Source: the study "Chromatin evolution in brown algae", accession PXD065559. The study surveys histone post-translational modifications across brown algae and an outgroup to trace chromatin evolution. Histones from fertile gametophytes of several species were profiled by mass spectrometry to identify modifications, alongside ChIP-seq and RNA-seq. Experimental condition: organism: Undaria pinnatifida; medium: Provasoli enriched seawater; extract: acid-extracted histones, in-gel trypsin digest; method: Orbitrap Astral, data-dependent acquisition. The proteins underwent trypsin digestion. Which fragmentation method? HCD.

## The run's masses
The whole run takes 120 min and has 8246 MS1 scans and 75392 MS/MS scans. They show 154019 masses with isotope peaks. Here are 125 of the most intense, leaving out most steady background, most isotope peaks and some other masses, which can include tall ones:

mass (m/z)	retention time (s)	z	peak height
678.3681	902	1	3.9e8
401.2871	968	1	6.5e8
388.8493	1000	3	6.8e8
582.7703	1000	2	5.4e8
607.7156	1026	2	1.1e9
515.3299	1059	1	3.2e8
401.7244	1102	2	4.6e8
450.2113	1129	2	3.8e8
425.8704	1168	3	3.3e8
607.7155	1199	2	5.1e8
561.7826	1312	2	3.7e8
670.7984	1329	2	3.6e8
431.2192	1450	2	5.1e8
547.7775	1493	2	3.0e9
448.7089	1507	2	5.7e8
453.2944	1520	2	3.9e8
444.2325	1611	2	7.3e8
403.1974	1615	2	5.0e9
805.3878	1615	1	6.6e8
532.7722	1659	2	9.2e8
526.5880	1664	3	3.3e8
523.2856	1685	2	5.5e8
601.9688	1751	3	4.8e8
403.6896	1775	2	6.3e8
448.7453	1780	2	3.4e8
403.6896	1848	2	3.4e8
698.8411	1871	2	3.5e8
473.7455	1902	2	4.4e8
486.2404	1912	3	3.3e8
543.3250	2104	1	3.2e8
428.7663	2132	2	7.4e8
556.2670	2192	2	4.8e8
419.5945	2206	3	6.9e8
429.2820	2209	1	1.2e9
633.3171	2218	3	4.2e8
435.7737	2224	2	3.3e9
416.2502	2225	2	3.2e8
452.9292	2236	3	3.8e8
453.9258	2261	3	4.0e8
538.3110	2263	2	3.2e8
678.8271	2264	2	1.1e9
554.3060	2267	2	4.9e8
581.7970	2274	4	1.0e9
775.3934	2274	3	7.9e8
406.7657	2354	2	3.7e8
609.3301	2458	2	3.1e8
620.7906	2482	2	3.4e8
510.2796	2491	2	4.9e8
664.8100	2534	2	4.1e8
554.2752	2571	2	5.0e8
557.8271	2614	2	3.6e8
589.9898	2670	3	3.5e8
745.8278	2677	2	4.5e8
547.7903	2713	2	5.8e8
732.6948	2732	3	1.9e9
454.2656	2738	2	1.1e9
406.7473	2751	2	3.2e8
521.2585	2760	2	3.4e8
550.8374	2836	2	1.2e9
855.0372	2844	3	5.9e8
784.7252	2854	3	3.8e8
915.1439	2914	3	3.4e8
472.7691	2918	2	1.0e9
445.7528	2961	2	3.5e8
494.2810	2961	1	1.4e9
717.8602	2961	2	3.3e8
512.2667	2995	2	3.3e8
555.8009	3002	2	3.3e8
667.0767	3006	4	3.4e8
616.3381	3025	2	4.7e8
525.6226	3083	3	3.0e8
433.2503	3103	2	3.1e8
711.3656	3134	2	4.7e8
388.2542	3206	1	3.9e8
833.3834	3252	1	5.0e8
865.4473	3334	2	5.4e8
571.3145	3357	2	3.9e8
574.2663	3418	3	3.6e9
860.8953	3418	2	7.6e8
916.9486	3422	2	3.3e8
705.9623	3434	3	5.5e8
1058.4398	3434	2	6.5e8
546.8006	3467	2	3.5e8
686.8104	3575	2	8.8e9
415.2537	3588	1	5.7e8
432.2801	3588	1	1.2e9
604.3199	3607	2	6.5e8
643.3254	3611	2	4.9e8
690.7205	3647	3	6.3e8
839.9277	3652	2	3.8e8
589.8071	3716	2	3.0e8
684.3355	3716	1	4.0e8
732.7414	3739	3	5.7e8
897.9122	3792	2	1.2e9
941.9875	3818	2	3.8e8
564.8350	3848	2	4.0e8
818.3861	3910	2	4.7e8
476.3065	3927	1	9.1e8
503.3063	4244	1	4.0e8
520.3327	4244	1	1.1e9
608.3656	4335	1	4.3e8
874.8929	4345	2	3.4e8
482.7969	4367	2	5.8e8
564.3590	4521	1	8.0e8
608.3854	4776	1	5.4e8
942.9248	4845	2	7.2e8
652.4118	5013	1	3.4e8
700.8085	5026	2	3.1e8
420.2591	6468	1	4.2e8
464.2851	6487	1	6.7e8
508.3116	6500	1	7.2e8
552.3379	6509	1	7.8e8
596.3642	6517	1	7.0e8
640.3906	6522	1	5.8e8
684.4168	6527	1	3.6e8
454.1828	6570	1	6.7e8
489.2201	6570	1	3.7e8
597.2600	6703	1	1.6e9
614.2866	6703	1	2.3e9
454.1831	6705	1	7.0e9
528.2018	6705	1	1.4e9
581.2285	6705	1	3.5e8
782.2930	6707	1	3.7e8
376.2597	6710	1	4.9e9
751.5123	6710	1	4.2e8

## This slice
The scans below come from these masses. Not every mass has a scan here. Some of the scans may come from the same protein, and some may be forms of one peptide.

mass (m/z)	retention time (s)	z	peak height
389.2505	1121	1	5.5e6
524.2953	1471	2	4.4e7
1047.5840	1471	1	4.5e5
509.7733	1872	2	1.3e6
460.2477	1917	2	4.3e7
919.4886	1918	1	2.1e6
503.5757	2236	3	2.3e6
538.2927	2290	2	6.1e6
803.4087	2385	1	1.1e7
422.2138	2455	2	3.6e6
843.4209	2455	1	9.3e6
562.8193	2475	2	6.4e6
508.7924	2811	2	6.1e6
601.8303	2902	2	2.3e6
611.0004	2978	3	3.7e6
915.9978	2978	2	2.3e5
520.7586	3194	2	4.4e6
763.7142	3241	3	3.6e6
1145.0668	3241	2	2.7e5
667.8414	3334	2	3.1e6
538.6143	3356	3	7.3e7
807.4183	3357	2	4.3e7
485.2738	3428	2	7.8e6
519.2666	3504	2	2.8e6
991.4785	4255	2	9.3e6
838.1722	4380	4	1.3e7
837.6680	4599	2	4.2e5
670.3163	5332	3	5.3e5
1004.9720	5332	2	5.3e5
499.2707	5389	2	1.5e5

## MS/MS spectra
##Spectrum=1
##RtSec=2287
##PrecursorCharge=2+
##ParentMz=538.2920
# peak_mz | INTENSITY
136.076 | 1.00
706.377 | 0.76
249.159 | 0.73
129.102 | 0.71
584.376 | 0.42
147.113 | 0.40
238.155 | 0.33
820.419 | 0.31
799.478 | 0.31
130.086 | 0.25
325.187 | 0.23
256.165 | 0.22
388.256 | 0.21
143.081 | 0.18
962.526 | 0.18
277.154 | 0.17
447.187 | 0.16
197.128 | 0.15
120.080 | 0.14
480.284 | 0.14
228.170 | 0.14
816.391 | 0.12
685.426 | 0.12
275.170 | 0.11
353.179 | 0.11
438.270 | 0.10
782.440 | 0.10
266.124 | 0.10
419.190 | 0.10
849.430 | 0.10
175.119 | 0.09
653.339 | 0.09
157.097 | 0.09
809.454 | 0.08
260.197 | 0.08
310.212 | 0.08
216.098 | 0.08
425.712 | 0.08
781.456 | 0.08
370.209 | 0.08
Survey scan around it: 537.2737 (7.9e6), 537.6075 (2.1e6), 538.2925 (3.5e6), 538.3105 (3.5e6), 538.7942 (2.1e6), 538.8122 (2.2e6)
Possible sequences:
#1 [+27.9949]-KVNPEGYIK, high, 85%
Protein: Multifunctional fusion protein (rbcS, A0A6B7IIU5, Scytosiphon promiscuus)
Peaks accounted for:
y1	147.113
y2	260.197
y4	480.284
y6	706.377
y7	820.419
b1	157.097
b2	256.165
b3	370.209
b7	816.391
y1-NH3	130.086
b2-H2O	238.155
b3-NH3	353.179
a1	129.102
a2	228.170
YI-CO internal	249.159
YI internal	277.154
PEGY internal	447.187
imm. Y	136.076

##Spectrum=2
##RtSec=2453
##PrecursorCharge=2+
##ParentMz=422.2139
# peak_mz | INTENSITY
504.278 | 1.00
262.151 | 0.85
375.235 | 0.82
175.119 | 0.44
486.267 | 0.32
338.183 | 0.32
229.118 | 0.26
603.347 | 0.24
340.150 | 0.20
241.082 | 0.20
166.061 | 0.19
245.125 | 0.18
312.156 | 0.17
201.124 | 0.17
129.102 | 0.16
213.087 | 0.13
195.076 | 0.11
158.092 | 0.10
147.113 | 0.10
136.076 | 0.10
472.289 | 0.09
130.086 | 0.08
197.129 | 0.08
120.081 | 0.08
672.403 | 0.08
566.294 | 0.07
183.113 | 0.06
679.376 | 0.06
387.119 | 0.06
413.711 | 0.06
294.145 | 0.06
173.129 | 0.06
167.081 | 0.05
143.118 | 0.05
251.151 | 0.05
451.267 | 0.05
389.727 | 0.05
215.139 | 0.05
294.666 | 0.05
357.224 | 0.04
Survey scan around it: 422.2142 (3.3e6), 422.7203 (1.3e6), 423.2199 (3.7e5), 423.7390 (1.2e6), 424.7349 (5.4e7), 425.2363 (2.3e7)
Possible sequences:
#1 [-17.0265]-QEVEISR, very high, 99%
Protein: Photosystem II reaction center protein L (psbL, A0A6B7IKQ6, Scytosiphon promiscuus)
Peaks accounted for:
y1	175.119
y2	262.151
y3	375.235
y4	504.278
y5	603.347
b2	241.082
b3	340.150
y1-NH3	158.092
y2-NH3	245.125
y3-H2O	357.224
y4-H2O	486.267
a2	213.087
a3	312.156
IS-CO internal	173.129
IS-H2O internal	183.113
IS internal	201.124
EV internal	229.118

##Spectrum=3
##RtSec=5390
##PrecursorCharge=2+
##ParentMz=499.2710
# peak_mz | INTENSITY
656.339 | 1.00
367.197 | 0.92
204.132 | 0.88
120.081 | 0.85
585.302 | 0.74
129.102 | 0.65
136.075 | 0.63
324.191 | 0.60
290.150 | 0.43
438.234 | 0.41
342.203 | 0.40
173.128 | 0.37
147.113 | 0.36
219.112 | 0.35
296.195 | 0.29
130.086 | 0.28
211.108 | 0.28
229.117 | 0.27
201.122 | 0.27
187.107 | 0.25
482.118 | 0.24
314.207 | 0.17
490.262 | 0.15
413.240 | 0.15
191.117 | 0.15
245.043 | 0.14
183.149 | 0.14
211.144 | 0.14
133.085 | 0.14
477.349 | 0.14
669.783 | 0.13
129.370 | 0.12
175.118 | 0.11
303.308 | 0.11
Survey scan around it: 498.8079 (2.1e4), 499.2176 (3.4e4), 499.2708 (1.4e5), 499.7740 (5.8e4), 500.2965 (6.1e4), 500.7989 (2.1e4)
Possible sequences:
#1 [+27.9949]-LSLAFAYGK, high, 90%
Protein: Aspartate aminotransferase (ast, A0A097IUS2, Undaria pinnatifida)
Peaks accounted for:
y1	147.113
y2	204.132
y3	367.197
y4	438.234
y5	585.302
y6	656.339
b2	229.117
b3	342.203
b4	413.240
y1-H2O	129.102
y1-NH3	130.086
y2-NH3	187.107
b2-H2O	211.108
b3-H2O	324.191
a2	201.122
a3	314.207
p-H2O^2	490.262
AF-CO internal	191.117
AF internal	219.112
AFA internal	290.150
imm. F	120.081
imm. Y	136.075

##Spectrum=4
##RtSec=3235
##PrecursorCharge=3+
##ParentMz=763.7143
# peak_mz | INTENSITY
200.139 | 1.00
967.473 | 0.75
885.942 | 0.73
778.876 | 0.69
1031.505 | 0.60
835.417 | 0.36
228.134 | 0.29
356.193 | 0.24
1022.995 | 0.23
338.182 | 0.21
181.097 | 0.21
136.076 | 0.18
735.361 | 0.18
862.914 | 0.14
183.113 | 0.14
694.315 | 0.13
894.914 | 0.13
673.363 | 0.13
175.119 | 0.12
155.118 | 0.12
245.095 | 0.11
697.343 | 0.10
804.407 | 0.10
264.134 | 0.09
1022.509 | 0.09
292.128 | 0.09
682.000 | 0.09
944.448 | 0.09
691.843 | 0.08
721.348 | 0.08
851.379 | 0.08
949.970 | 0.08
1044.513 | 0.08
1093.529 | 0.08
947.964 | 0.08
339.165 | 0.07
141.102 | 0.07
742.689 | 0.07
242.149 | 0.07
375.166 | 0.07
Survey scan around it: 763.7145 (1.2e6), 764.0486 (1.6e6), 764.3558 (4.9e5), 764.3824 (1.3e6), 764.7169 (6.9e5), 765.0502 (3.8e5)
Possible sequences:
#1 NIQYTISSYAVQARPSGDRY, high, 90%
Protein: Multifunctional fusion protein (rbcS, A0A6B7IIU5, Scytosiphon promiscuus)
Peaks accounted for:
y2	338.182
y6	694.315
y12^2	691.843
y13^2	735.361
y14^2	778.876
y15^2	835.417
y16^2	885.942
y17^2	967.473
y18^2	1031.505
b2	228.134
b3	356.193
y18-NH3^2	1022.995
b3-NH3	339.165
a2	200.139
IQ internal	242.149
QY-CO internal	264.134
QY internal	292.128
imm. Y	136.076

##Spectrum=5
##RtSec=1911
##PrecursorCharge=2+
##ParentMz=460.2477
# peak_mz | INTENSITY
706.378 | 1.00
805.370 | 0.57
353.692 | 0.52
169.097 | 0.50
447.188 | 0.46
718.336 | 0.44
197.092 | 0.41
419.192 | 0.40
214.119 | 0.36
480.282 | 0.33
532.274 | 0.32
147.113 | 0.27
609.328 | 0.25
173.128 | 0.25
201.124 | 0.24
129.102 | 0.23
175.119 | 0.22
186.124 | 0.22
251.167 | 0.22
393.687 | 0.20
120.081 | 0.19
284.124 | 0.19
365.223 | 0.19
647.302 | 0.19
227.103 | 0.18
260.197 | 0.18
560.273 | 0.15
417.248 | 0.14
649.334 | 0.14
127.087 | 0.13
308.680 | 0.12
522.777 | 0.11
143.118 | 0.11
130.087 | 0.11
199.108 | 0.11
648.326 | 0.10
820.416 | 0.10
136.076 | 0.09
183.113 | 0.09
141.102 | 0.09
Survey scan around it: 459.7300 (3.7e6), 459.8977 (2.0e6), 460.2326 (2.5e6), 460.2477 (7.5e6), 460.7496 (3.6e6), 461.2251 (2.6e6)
Relative to scan 1, the neutral mass is about 156.09 Da lighter. Recurring here: that scan's y1, y2, y4, y6 and y7. Shifted by that mass: that scan's b3 to 214.119 (b2 here).
Possible sequences:
#1 VNPEGYIK, very high, 99%
Protein: Multifunctional fusion protein (rbcS, A0A6B7IIU5, Scytosiphon promiscuus)
Peaks accounted for:
y1	147.113
y2	260.197
y4	480.282
y5	609.328
y6	706.378
y6^2	353.692
y7	820.416
b2	214.119
y1-H2O	129.102
y1-NH3	130.087
b2-NH3	197.092
a2	186.124
PEG internal	284.124
PEGY internal	447.188
PEGYI internal	560.273
imm. Y	136.076

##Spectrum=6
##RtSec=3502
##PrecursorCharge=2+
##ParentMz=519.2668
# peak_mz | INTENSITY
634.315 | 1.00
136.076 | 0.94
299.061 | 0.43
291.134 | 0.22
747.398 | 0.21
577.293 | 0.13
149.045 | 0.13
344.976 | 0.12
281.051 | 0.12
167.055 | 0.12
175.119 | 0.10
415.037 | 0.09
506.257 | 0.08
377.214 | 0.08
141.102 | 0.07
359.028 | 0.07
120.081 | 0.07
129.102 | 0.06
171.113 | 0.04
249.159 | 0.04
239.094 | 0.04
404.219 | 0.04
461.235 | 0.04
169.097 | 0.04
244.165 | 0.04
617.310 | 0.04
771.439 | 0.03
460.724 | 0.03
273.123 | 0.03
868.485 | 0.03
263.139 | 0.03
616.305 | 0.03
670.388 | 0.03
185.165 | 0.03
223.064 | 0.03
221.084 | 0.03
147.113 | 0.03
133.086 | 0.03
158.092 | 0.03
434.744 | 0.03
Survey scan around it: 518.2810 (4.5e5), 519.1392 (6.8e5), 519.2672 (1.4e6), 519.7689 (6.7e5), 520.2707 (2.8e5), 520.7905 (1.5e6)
Possible sequences:
#1 [+27.9949]-VYLGAETTR, high, 85%
Protein: Photosystem I iron-sulfur center (psaC, A0A6B7IKJ3, Scytosiphon promiscuus)
Peaks accounted for:
y1	175.119
y3	377.214
y4	506.257
y5	577.293
y6	634.315
y7	747.398
b2	291.134
b3	404.219
b4	461.235
y1-NH3	158.092
y6-H2O	616.305
b2-H2O	273.123
a2	263.139
LG internal	171.113
imm. Y	136.076

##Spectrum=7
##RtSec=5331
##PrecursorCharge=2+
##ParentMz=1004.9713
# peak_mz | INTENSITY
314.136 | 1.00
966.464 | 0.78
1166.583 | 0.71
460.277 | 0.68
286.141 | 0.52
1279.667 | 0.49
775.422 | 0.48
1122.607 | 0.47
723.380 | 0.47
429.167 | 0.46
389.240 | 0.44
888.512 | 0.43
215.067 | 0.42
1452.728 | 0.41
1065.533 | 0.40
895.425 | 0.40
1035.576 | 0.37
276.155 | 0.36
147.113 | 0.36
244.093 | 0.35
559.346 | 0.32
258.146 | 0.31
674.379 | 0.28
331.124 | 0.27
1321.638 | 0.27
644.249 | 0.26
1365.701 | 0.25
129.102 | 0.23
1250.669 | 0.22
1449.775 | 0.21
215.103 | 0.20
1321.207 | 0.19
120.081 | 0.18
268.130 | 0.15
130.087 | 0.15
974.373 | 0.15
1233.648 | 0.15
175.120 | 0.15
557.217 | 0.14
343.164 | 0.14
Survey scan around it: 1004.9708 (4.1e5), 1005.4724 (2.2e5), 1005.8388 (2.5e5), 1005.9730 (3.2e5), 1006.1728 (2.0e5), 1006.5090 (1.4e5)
Possible sequences:
#1 [+27.9949]-GEVDQSDQSFLTDVALEK, high, 90%
Protein: Ferredoxin (petF, A0A6B7IK75, Scytosiphon promiscuus)
Peaks accounted for:
y1	147.113
y2	276.155
y3	389.240
y4	460.277
y5	559.346
y6	674.379
y7	775.422
y8	888.512
y9	1035.576
y10	1122.607
y11	1250.669
y12	1365.701
y13	1452.728
b2	215.067
b3	314.136
b4	429.167
b5	557.217
b6	644.249
b9	974.373
y1-H2O	129.102
y1-NH3	130.087
y2-H2O	258.146
y11-NH3	1233.648
a3	286.141
VD internal	215.103
DQ internal	244.093
DQS internal	331.124
VDQ internal	343.164
imm. F	120.081

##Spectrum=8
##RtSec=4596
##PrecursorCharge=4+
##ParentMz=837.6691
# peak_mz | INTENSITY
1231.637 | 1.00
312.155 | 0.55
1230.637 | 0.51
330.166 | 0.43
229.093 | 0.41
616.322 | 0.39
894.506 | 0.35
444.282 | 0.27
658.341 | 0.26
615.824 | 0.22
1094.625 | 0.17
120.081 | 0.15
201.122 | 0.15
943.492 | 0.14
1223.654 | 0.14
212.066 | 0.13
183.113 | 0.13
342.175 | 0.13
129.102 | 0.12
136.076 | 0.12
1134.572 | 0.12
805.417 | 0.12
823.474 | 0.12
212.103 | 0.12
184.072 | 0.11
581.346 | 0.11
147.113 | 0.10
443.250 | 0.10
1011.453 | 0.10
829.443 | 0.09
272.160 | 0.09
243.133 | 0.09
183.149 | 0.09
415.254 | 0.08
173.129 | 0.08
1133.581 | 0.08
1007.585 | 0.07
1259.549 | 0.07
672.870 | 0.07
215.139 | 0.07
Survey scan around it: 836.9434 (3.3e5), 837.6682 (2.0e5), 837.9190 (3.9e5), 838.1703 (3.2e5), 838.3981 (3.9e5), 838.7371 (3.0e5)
Possible sequences:
#1 NNIN[+0.9840]GLVDYMKNPTTYDGLESIAEIHPSIK, moderate, 70%
#2 NNINGLVDYMKN[+0.9840]PTTYDGLESIAEIHPSIK, very low, 10%
Protein: Photosystem II extrinsic protein V (psbV, A0A0R6M468, Undaria pinnatifida)
Fragments explained for the first candidate:
y1	147.113
y4	444.282
y5	581.346
y7	823.474
y8	894.506
y9	1007.585
y10	1094.625
y11	1223.654
b2	229.093
b3	342.175
y1-H2O	129.102
b2-NH3	212.066
SIA internal	272.160
LES-H2O internal	312.155
LES internal	330.166
LESI internal	443.250
imm. Y	136.076

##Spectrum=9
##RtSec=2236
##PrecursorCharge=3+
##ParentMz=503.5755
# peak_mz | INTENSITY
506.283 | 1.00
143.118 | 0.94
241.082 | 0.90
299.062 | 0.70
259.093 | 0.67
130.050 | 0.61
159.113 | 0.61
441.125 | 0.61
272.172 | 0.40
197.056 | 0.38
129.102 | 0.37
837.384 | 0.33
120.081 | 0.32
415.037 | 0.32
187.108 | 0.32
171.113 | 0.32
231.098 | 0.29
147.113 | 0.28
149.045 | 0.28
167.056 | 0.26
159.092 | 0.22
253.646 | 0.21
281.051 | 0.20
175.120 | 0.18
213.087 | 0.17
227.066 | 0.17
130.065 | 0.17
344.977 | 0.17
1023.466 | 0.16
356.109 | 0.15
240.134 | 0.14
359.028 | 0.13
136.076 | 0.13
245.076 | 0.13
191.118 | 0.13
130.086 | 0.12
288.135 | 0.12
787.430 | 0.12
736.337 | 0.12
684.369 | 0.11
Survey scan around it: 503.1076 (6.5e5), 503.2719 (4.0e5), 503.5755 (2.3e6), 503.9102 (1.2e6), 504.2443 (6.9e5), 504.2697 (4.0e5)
Possible sequences:
#1 AVSVEWTDDPHPR, very high, 99%
Protein: Multifunctional fusion protein (rbcS, A0A6B7IIU5, Scytosiphon promiscuus)
Peaks accounted for:
y1	175.120
y2	272.172
y4	506.283
y4^2	253.646
y6	736.337
y7	837.384
y8	1023.466
b2	171.113
b3-H2O	240.134
a2	143.118
imm. W	159.092

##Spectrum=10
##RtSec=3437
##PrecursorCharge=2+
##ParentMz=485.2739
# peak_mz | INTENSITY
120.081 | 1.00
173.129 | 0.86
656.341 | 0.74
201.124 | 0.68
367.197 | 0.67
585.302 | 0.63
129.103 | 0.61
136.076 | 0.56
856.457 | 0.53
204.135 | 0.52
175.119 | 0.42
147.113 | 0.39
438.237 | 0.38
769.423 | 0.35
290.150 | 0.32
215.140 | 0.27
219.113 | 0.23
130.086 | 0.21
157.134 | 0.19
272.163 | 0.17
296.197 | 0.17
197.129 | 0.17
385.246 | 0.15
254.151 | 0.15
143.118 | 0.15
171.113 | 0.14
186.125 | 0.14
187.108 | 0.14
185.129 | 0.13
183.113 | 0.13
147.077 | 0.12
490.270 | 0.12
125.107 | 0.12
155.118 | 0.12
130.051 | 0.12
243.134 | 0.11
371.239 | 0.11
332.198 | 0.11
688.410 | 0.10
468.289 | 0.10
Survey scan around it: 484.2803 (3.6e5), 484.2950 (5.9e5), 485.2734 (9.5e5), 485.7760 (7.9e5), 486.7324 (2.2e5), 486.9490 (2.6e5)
Compared with scan 3, the neutral mass is about 27.99 Da lighter. Recurring here: scan 3's y1, y2, y3, y4, y5 and y6. Shifted by that mass: scan 3's b2 to 201.124, b4 to 385.246.
Possible sequences:
#1 LSLAFAYGK, very high, 99%
Protein: Aspartate aminotransferase (ast, A0A097IUS2, Undaria pinnatifida)
Peaks accounted for:
y1	147.113
y2	204.135
y3	367.197
y4	438.237
y5	585.302
y6	656.341
y7	769.423
y8	856.457
b2	201.124
b4	385.246
y1-H2O	129.103
y1-NH3	130.086
y2-H2O	186.125
y2-NH3	187.108
b2-H2O	183.113
b3-H2O	296.197
a2	173.129
LA-CO internal	157.134
LA internal	185.129
AF internal	219.113
SLA-H2O internal	254.151
SLA internal	272.163
AFA internal	290.150
LAF internal	332.198
imm. F	120.081
imm. Y	136.076

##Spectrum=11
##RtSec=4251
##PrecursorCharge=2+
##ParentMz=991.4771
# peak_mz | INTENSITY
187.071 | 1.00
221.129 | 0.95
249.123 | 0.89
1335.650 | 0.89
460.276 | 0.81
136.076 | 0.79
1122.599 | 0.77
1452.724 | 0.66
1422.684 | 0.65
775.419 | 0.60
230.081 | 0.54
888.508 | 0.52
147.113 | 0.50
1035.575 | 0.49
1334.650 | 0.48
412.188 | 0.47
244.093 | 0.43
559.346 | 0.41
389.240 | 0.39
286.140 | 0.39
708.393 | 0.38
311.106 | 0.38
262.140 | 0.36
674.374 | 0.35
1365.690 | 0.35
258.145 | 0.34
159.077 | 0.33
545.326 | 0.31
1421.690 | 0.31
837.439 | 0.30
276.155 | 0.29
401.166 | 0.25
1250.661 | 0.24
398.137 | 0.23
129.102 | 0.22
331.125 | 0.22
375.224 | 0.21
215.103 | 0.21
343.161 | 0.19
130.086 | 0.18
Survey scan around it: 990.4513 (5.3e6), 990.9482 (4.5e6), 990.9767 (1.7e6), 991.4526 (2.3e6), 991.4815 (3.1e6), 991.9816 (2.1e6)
Possible sequences:
#1 GEVDQSDQSFLTDVALEK isolated at M+1, very high, 99%
Protein: Ferredoxin (petF, A0A6B7IK75, Scytosiphon promiscuus)
Peaks accounted for:
y1	147.113
y2	276.155
y3	389.240
y4	460.276
y5	559.346
y6	674.374
y7	775.419
y8	888.508
y9	1035.575
y10	1122.599
y11	1250.661
y12	1365.690
y13	1452.724
b2	187.071
b3	286.140
b4	401.166
y1-H2O	129.102
y1-NH3	130.086
a2	159.077
a3	258.145
VD internal	215.103
DQ internal	244.093
DQS internal	331.125
VDQ internal	343.161

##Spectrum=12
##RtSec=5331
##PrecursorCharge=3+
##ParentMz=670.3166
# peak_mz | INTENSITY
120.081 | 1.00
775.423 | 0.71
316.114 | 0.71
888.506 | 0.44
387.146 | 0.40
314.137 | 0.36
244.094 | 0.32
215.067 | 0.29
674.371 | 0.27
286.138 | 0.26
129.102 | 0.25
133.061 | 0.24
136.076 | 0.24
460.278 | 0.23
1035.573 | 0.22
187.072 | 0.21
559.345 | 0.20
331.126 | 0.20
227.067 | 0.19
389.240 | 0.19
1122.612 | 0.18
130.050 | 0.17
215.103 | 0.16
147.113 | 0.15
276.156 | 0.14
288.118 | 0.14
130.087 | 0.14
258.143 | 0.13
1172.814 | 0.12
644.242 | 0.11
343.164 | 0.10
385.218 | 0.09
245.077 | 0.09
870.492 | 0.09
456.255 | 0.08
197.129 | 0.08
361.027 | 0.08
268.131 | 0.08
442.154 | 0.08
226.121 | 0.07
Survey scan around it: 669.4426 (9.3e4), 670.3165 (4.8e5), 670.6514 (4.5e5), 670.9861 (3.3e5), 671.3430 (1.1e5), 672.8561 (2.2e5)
Same neutral mass as scan 7, in a different charge state and at about the same time. The peaks in common include scan 7's y3, y4, y5, y6, y7, y8, y9 and y10.
Possible sequences:
#1 [+27.9949]-GEVDQSDQSFLTDVALEK, low, 50%
#2 GEVDQS[+27.9949]DQSFLTDVALEK, very low, 20%
Protein: Ferredoxin (petF, A0A6B7IK75, Scytosiphon promiscuus), if the peptide is right
Fragments explained for the first candidate:
y1	147.113
y2	276.156
y3	389.240
y4	460.278
y5	559.345
y6	674.371
y7	775.423
y8	888.506
y9	1035.573
y10	1122.612
b2	215.067
b3	314.137
y1-H2O	129.102
y1-NH3	130.087
y2-H2O	258.143
y8-H2O	870.492
a2	187.072
a3	286.138
VD internal	215.103
DQ internal	244.094
DQS internal	331.126
VDQ internal	343.164
imm. F	120.081

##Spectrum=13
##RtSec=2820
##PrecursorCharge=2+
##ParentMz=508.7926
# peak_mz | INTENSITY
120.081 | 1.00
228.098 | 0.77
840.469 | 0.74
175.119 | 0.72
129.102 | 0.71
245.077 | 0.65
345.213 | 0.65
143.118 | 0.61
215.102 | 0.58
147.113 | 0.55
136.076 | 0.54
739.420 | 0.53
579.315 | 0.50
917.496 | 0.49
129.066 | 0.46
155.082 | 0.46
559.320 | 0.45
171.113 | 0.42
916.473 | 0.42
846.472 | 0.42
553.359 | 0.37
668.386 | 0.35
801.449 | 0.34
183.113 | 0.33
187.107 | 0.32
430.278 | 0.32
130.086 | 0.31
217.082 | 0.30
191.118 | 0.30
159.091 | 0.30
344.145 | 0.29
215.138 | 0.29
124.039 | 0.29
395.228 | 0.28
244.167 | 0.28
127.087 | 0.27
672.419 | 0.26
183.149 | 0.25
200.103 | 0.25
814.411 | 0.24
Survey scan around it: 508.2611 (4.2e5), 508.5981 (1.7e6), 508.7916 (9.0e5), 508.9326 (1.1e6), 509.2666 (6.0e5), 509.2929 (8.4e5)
Possible sequences:
#1 VAGPISFPTK, high, 95%
Protein: 30S ribosomal protein S10 (rps10, A0A6B7IKP1, Scytosiphon promiscuus)
Peaks accounted for:
y1	147.113
y3	345.213
y5	579.315
y7^2	395.228
y8	846.472
b2	171.113
y1-H2O	129.102
y1-NH3	130.086
a2	143.118
imm. F	120.081

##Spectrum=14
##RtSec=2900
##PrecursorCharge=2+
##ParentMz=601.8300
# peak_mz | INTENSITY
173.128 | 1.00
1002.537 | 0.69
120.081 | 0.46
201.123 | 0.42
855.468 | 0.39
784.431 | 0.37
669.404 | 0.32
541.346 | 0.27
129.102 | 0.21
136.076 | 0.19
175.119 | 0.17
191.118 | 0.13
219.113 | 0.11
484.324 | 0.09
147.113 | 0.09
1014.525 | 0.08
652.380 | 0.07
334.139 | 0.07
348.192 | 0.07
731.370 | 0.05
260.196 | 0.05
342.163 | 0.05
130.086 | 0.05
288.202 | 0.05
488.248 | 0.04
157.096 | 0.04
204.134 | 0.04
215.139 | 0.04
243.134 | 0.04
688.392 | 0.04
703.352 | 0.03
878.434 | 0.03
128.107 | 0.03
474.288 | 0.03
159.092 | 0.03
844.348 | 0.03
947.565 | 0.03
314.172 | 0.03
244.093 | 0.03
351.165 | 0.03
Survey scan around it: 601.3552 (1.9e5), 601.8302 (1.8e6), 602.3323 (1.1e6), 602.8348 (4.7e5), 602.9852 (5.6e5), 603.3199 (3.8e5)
Possible sequences:
#1 TVFADQGPVLR, very high, 99%
Protein: Large ribosomal subunit protein uL22c (rpl22, A0A6B7IK67, Scytosiphon promiscuus)
Peaks accounted for:
y1	175.119
y2	288.202
y4	484.324
y5	541.346
y6	669.404
y7	784.431
y8	855.468
y9	1002.537
b2	201.123
b3	348.192
y6-NH3	652.380
a2	173.128
FA-CO internal	191.118
FA internal	219.113
DQ internal	244.093
FAD internal	334.139
imm. F	120.081

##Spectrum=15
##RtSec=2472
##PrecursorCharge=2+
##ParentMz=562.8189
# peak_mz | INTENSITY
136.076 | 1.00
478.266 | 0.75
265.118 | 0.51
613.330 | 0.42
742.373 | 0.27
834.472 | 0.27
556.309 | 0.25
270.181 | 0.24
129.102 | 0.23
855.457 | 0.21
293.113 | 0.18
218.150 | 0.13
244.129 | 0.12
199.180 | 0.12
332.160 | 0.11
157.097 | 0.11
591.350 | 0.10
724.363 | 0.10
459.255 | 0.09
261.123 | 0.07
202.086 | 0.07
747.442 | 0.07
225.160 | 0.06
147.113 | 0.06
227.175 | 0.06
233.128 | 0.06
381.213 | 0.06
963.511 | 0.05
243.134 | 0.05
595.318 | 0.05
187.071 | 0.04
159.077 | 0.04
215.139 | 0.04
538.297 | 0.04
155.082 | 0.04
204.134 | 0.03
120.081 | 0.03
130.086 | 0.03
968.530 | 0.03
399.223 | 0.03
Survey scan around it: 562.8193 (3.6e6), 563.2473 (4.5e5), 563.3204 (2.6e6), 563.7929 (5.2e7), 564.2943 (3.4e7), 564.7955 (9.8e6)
Possible sequences:
#1 GVIIEGPPGTGK, moderate, 75%
Peaks accounted for:
y1	147.113
y2	204.134
y5	459.255
y6	556.309
y7	613.330
y8	742.373
y9	855.457
b2	157.097
b3	270.181
y1-NH3	130.086
y6-H2O	538.297
y7-H2O	595.318
y8-H2O	724.363
a2	129.102

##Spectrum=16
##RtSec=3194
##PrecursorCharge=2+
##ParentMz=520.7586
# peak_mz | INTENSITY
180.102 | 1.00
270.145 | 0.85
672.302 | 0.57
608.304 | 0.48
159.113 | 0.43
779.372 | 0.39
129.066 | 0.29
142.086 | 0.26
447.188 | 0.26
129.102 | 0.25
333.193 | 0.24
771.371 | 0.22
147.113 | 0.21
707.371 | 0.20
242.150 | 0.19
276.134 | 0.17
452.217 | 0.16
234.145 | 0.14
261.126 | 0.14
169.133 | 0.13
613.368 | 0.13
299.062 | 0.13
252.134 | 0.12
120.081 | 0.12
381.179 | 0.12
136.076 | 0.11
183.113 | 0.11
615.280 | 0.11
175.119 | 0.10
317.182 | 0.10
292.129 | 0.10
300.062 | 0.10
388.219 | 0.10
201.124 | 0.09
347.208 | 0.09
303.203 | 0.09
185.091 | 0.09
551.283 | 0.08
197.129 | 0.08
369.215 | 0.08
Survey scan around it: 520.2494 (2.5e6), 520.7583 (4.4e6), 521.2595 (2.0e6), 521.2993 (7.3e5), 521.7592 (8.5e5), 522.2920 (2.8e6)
Possible sequences:
#1 [+27.9949]-LQVGYAM[+15.9949]SK, high, 90%
Protein: Multifunctional fusion protein (rbcS, A0A6B7IIU5, Scytosiphon promiscuus)
Peaks accounted for:
y1	147.113
y2	234.145
y3	381.179
y4	452.217
y5	615.280
y6	672.302
y7	771.371
b1	142.086
b2	270.145
b3	369.215
y1-H2O	129.102
y3-CH4SO	317.182
y4-CH4SO	388.219
y5-CH4SO	551.283
y6-CH4SO	608.304
y7-CH4SO	707.371
b2-H2O	252.134
a2	242.150
GYA internal	292.129
imm. Y	136.076

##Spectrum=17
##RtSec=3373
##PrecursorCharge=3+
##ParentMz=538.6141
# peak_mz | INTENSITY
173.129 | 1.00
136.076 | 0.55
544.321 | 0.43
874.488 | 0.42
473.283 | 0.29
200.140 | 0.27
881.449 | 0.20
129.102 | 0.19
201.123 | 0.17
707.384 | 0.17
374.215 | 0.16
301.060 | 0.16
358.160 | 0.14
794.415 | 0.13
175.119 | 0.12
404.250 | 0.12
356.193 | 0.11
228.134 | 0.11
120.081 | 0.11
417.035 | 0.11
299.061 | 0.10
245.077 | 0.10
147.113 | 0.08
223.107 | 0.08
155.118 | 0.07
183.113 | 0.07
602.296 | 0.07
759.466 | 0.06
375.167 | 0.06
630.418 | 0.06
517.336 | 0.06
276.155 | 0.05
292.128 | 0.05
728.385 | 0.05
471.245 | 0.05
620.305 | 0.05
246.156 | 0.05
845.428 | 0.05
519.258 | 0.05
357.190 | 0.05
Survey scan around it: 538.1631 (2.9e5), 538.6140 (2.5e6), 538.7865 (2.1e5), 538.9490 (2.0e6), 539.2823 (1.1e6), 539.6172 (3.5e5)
Possible sequences:
#1 NIQYTISSYAVQAR, very high, 99%
Protein: Multifunctional fusion protein (rbcS, A0A6B7IIU5, Scytosiphon promiscuus)
Peaks accounted for:
y1	175.119
y2	246.156
y3	374.215
y4	473.283
y5	544.321
y6	707.384
y7	794.415
y8	881.449
b2	228.134
b3	356.193
b4	519.258
b5	620.305
y3-NH3	357.190
b5-H2O	602.296
a2	200.140
IS-CO internal	173.129
IS-H2O internal	183.113
IS internal	201.123
QY internal	292.128
imm. Y	136.076

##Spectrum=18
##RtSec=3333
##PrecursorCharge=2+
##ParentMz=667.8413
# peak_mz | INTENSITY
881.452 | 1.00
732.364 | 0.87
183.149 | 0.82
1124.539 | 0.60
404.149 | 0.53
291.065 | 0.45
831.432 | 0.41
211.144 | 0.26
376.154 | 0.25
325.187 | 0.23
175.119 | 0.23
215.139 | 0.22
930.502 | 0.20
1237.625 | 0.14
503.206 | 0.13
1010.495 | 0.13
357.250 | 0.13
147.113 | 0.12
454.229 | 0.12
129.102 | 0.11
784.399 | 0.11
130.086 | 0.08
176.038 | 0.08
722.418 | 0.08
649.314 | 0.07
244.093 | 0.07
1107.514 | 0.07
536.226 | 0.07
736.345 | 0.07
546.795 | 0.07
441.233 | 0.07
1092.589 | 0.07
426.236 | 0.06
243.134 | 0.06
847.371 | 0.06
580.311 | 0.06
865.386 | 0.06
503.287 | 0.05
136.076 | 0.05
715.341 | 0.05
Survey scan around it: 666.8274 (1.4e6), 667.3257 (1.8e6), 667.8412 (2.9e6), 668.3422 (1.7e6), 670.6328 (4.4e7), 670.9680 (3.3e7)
Possible sequences:
#1 PINEPGFYLER, very high, 99%
Protein: Multifunctional fusion protein (rbcS, A0A6B7IIU5, Scytosiphon promiscuus)
Peaks accounted for:
y1	175.119
y4	580.311
y6	784.399
y7	881.452
y7^2	441.233
y8	1010.495
y9	1124.539
y10	1237.625
b2	211.144
b3	325.187
b4	454.229
y9-NH3	1107.514
a2	183.149
a4	426.236
LE-CO internal	215.139
LE internal	243.134
NE internal	244.093
imm. Y	136.076

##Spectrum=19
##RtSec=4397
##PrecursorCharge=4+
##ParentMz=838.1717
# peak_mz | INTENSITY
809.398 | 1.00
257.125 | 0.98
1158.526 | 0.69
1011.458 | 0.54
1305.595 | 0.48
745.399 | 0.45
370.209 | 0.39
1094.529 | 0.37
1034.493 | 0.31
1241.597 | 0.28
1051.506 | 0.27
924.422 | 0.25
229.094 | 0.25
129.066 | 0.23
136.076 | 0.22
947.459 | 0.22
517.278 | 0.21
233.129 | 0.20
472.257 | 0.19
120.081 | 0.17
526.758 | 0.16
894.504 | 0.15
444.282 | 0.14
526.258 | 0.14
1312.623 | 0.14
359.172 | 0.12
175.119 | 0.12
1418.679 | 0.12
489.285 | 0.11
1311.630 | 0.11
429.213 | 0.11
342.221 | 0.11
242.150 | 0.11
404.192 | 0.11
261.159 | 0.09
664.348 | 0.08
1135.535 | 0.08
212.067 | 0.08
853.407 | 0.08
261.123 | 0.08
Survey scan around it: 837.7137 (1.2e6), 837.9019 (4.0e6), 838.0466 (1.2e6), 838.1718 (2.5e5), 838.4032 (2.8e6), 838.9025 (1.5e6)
Possible sequences:
#1 NNITGLVDYM[+15.9949]KNPTTYDGLESIAEIHPSIK, low, 55%
Protein: Photosystem II cytochrome c550 (psbV, A0A6B7IKI5, Scytosiphon promiscuus), if the peptide is right
Peaks accounted for:
y4	444.282
y8	894.504
b2	229.094
b2-NH3	212.067
imm. Y	136.076

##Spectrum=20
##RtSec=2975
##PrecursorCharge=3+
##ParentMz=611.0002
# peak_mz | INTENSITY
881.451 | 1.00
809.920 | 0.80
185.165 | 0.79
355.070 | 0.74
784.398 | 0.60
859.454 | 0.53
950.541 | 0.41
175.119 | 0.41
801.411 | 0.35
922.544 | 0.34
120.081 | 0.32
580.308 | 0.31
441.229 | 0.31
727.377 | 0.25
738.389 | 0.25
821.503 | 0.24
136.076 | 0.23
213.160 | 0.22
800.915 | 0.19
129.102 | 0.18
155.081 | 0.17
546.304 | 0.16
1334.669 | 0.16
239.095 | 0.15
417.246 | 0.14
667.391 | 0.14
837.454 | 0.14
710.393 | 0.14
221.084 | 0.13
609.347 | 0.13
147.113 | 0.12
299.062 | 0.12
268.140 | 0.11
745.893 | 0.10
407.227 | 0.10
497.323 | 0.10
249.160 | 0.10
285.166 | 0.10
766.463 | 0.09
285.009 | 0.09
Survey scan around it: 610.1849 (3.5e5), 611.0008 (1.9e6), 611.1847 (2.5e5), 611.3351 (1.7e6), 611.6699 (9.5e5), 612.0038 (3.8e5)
Compared with scan 18, the neutral mass is about 496.31 Da heavier. Shared peaks include that scan's y1, y4, y6, y7 and y7^2. Shifted by that mass: that scan's b3 to 821.503 (b7 here), b4 to 950.541 (b8 here).
Possible sequences:
#1 IVQRPINEPGFYLER, very high, 99%
Protein: Multifunctional fusion protein (rbcS, A0A6B7IIU5, Scytosiphon promiscuus)
Peaks accounted for:
y1	175.119
y3	417.246
y4	580.308
y5	727.377
y6	784.398
y7	881.451
y7^2	441.229
y11	1334.669
y12^2	745.893
y13^2	809.920
y14^2	859.454
b2	213.160
b4	497.323
b4^2	249.160
b7	821.503
b8	950.541
y13-H2O^2	800.915
y13-NH3^2	801.411
a2	185.165
a8	922.544
PG internal	155.081
QR internal	285.166
imm. F	120.081
imm. Y	136.076

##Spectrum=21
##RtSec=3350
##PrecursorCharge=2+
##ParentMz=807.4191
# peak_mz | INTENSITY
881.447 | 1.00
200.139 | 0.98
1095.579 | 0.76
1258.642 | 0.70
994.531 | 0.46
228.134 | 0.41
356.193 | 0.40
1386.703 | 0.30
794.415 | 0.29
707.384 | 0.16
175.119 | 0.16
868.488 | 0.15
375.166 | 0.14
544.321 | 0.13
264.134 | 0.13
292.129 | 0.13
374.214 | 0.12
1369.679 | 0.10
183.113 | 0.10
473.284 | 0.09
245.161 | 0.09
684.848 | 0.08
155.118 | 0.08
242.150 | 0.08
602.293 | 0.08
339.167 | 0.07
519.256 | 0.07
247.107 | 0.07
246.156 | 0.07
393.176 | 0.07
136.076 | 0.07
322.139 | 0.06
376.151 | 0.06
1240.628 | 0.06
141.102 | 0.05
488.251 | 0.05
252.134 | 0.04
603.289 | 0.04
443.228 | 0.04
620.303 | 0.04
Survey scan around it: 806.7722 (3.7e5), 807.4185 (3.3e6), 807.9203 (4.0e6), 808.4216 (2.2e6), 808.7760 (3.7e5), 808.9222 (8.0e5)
The same neutral mass as scan 17, at another charge and at about the same time. Shared peaks include scan 17's y1, y2, y3, y4, y5, y6, y7 and y8.
Possible sequences:
#1 NIQYTISSYAVQAR, very high, 99%
Protein: Multifunctional fusion protein (rbcS, A0A6B7IIU5, Scytosiphon promiscuus)
Peaks accounted for:
y1	175.119
y2	246.156
y3	374.214
y4	473.284
y5	544.321
y6	707.384
y7	794.415
y8	881.447
y9	994.531
y10	1095.579
y11	1258.642
y12	1386.703
b2	228.134
b3	356.193
b4	519.256
b5	620.303
b11	1240.628
y12-NH3	1369.679
y12-H2O^2	684.848
b3-NH3	339.167
b5-H2O	602.293
a2	200.139
IQ internal	242.150
QY-CO internal	264.134
QY internal	292.129
SYA internal	322.139
QYT-H2O internal	375.166
QYT internal	393.176
imm. Y	136.076

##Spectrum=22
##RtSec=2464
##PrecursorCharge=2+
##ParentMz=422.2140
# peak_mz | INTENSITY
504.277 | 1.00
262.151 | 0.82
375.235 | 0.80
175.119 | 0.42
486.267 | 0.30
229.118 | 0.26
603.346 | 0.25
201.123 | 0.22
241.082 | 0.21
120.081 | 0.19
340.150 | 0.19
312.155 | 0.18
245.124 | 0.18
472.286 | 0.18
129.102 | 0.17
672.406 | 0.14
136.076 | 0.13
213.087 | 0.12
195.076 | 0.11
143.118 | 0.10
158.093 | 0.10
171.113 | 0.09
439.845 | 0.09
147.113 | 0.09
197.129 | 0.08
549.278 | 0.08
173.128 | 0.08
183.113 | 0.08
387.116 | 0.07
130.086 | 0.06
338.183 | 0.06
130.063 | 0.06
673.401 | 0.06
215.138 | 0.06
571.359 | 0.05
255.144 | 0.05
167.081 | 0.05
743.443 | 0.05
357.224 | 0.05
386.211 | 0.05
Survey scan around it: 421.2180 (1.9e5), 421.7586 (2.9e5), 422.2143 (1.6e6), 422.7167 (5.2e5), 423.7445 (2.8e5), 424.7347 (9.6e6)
Same precursor as scan 2 and at about the same time. Recurring here: that scan's b2, b3, y1, y2, y3, y4 and y5.
Possible sequences:
#1 [-17.0265]-QEVEISR, very high, 99%
Protein: Photosystem II reaction center protein L (psbL, A0A6B7IKQ6, Scytosiphon promiscuus)
Peaks accounted for:
y1	175.119
y2	262.151
y3	375.235
y4	504.277
y5	603.346
b2	241.082
b3	340.150
y1-NH3	158.093
y2-NH3	245.124
y3-H2O	357.224
y4-H2O	486.267
a2	213.087
a3	312.155
IS-CO internal	173.128
IS-H2O internal	183.113
IS internal	201.123
EV internal	229.118

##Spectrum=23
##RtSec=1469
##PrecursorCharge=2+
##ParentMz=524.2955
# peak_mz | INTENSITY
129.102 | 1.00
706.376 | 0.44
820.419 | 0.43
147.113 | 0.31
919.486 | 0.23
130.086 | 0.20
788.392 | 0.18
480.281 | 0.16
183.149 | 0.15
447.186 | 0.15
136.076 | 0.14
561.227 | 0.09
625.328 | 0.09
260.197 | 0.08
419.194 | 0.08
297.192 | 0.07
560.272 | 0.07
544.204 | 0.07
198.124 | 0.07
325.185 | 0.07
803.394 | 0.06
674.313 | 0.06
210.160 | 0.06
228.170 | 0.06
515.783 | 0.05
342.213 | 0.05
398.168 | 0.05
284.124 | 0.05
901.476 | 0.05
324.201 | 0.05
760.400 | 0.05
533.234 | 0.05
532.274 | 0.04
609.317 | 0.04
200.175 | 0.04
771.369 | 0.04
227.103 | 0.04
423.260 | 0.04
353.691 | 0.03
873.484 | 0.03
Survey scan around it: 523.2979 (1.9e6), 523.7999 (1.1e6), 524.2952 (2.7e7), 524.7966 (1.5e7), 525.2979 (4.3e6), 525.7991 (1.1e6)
Against scan 1, the neutral mass is about 27.99 Da lighter. The peaks in common include scan 1's y1, y2, y4, y6 and y7. Shifted by that mass: that scan's b2 to 228.170, b3 to 342.213, b7 to 788.392.
Possible sequences:
#1 KVNPEGYIK, very high, 99%
Protein: Multifunctional fusion protein (rbcS, A0A6B7IIU5, Scytosiphon promiscuus)
Peaks accounted for:
y1	147.113
y2	260.197
y3	423.260
y4	480.281
y6	706.376
y6^2	353.691
y7	820.419
y8	919.486
b2	228.170
b3	342.213
b6	625.328
b7	788.392
b8	901.476
y1-H2O	129.102
y1-NH3	130.086
y7-NH3	803.394
b2-H2O	210.160
b3-H2O	324.201
b3-NH3	325.185
b7-NH3	771.369
a2	200.175
a7	760.400
a8	873.484
p-NH3^2	515.783
PE internal	227.103
PEG internal	284.124
NPEG internal	398.168
PEGY internal	447.186
PEGYI internal	560.272
imm. Y	136.076

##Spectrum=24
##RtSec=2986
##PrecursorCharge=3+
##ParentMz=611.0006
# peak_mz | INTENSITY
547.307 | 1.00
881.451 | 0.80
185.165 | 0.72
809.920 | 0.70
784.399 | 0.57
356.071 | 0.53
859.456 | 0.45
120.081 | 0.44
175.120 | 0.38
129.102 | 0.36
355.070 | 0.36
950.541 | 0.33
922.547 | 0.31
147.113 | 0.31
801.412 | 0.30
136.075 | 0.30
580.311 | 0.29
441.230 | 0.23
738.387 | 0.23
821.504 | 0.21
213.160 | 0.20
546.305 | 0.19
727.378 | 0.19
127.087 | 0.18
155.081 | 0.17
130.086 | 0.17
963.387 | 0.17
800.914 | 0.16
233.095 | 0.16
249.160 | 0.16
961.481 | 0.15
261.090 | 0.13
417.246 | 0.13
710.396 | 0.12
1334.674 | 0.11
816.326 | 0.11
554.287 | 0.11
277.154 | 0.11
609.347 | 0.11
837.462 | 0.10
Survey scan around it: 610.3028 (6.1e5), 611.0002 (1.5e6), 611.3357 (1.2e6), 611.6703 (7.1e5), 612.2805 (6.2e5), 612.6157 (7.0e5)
Same precursor as scan 20 and at about the same time. Recurring here: that scan's y4, y5, y6, y7, y7^2, y11, y13^2 and y14^2.
Possible sequences:
#1 IVQRPINEPGFYLER, very high, 99%
Protein: Multifunctional fusion protein (rbcS, A0A6B7IIU5, Scytosiphon promiscuus)
Peaks accounted for:
y1	175.120
y3	417.246
y4	580.311
y5	727.378
y6	784.399
y7	881.451
y7^2	441.230
y11	1334.674
y13^2	809.920
y14^2	859.456
b2	213.160
b4^2	249.160
b7	821.504
b8	950.541
y13-H2O^2	800.914
y13-NH3^2	801.412
a2	185.165
a8	922.547
PG-CO internal	127.087
PG internal	155.081
YL internal	277.154
imm. F	120.081
imm. Y	136.075

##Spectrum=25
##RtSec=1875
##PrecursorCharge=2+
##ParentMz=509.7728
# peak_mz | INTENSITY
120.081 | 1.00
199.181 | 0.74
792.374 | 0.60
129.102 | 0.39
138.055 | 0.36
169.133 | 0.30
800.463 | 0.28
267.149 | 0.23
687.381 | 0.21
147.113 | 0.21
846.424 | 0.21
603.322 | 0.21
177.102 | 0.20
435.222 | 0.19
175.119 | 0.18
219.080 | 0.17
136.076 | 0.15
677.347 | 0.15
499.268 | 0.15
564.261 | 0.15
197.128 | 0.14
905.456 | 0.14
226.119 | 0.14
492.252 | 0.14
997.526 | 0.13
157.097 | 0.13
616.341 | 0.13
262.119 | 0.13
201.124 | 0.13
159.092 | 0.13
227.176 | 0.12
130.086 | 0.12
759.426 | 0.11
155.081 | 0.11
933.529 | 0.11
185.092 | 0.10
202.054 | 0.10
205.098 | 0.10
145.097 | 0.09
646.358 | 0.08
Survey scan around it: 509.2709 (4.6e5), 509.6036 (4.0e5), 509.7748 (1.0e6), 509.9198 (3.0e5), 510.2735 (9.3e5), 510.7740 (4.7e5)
Possible sequences:
#1 IIDIESNSK, very high, 99%
Protein: 30S ribosomal protein S10 (rps10, A0A6B7IKP1, Scytosiphon promiscuus)
Peaks accounted for:
y1	147.113
y4	435.222
y5	564.261
y6	677.347
y7	792.374
y8	905.456
b2	227.176
y1-H2O	129.102
y1-NH3	130.086
a2	199.181

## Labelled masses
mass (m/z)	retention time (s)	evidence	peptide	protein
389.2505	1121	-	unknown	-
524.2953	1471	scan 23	KVNPEGYIK	rbcS
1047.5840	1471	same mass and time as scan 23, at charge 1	KVNPEGYIK	rbcS
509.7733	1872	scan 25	IIDIESNSK	rps10
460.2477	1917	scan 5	VNPEGYIK	rbcS
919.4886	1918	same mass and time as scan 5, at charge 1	VNPEGYIK	rbcS
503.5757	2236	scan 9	AVSVEWTDDPHPR	rbcS
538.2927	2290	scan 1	[+27.9949]-KVNPEGYIK	rbcS
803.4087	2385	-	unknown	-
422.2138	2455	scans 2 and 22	[-17.0265]-QEVEISR	psbL
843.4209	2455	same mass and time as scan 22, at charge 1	[-17.0265]-QEVEISR	psbL
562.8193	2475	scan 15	GVIIEGPPGTGK (uncertain)	-
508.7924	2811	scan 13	VAGPISFPTK	rps10
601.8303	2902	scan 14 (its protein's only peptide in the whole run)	TVFADQGPVLR	rpl22 (rests on one peptide)
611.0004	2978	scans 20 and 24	IVQRPINEPGFYLER	rbcS
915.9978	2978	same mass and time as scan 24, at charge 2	IVQRPINEPGFYLER	rbcS
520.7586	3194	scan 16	[+27.9949]-LQVGYAM[+15.9949]SK	rbcS
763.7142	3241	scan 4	NIQYTISSYAVQARPSGDRY	rbcS
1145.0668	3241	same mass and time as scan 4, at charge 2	NIQYTISSYAVQARPSGDRY	rbcS
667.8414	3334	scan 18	PINEPGFYLER	rbcS
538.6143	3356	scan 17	NIQYTISSYAVQAR	rbcS
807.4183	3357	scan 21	NIQYTISSYAVQAR	rbcS
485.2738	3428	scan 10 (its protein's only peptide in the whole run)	LSLAFAYGK	ast (rests on one peptide)
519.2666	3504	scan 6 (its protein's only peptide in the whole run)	[+27.9949]-VYLGAETTR	psaC (rests on one peptide)
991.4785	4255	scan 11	GEVDQSDQSFLTDVALEK isolated at M+1	petF
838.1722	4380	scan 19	NNITGLVDYM[+15.9949]KNPTTYDGLESIAEIHPSIK (uncertain)	psbV, if the peptide is right
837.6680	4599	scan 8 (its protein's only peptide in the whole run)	NNIN[+0.9840]GLVDYMKNPTTYDGLESIAEIHPSIK (uncertain)	psbV (rests on one peptide)
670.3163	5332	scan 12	[+27.9949]-GEVDQSDQSFLTDVALEK (uncertain)	petF, if the peptide is right
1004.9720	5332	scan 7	[+27.9949]-GEVDQSDQSFLTDVALEK	petF
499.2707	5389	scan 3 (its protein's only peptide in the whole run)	[+27.9949]-LSLAFAYGK	ast (rests on one peptide)

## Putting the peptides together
- Scans 1, 4, 5, 9, 16, 17, 18, 20, 21, 23 and 24: 8 peptides of Multifunctional fusion protein (rbcS, A0A6B7IIU5, Scytosiphon promiscuus). These scans cover residues 21-29, 32-44, 73-81, 99-113 and 120-139 of its 139 residues.
- Scans 13 and 25: 2 peptides of 30S ribosomal protein S10 (rps10, A0A6B7IKP1, Scytosiphon promiscuus). These scans cover residues 38-47 and 75-83 of its 106 residues.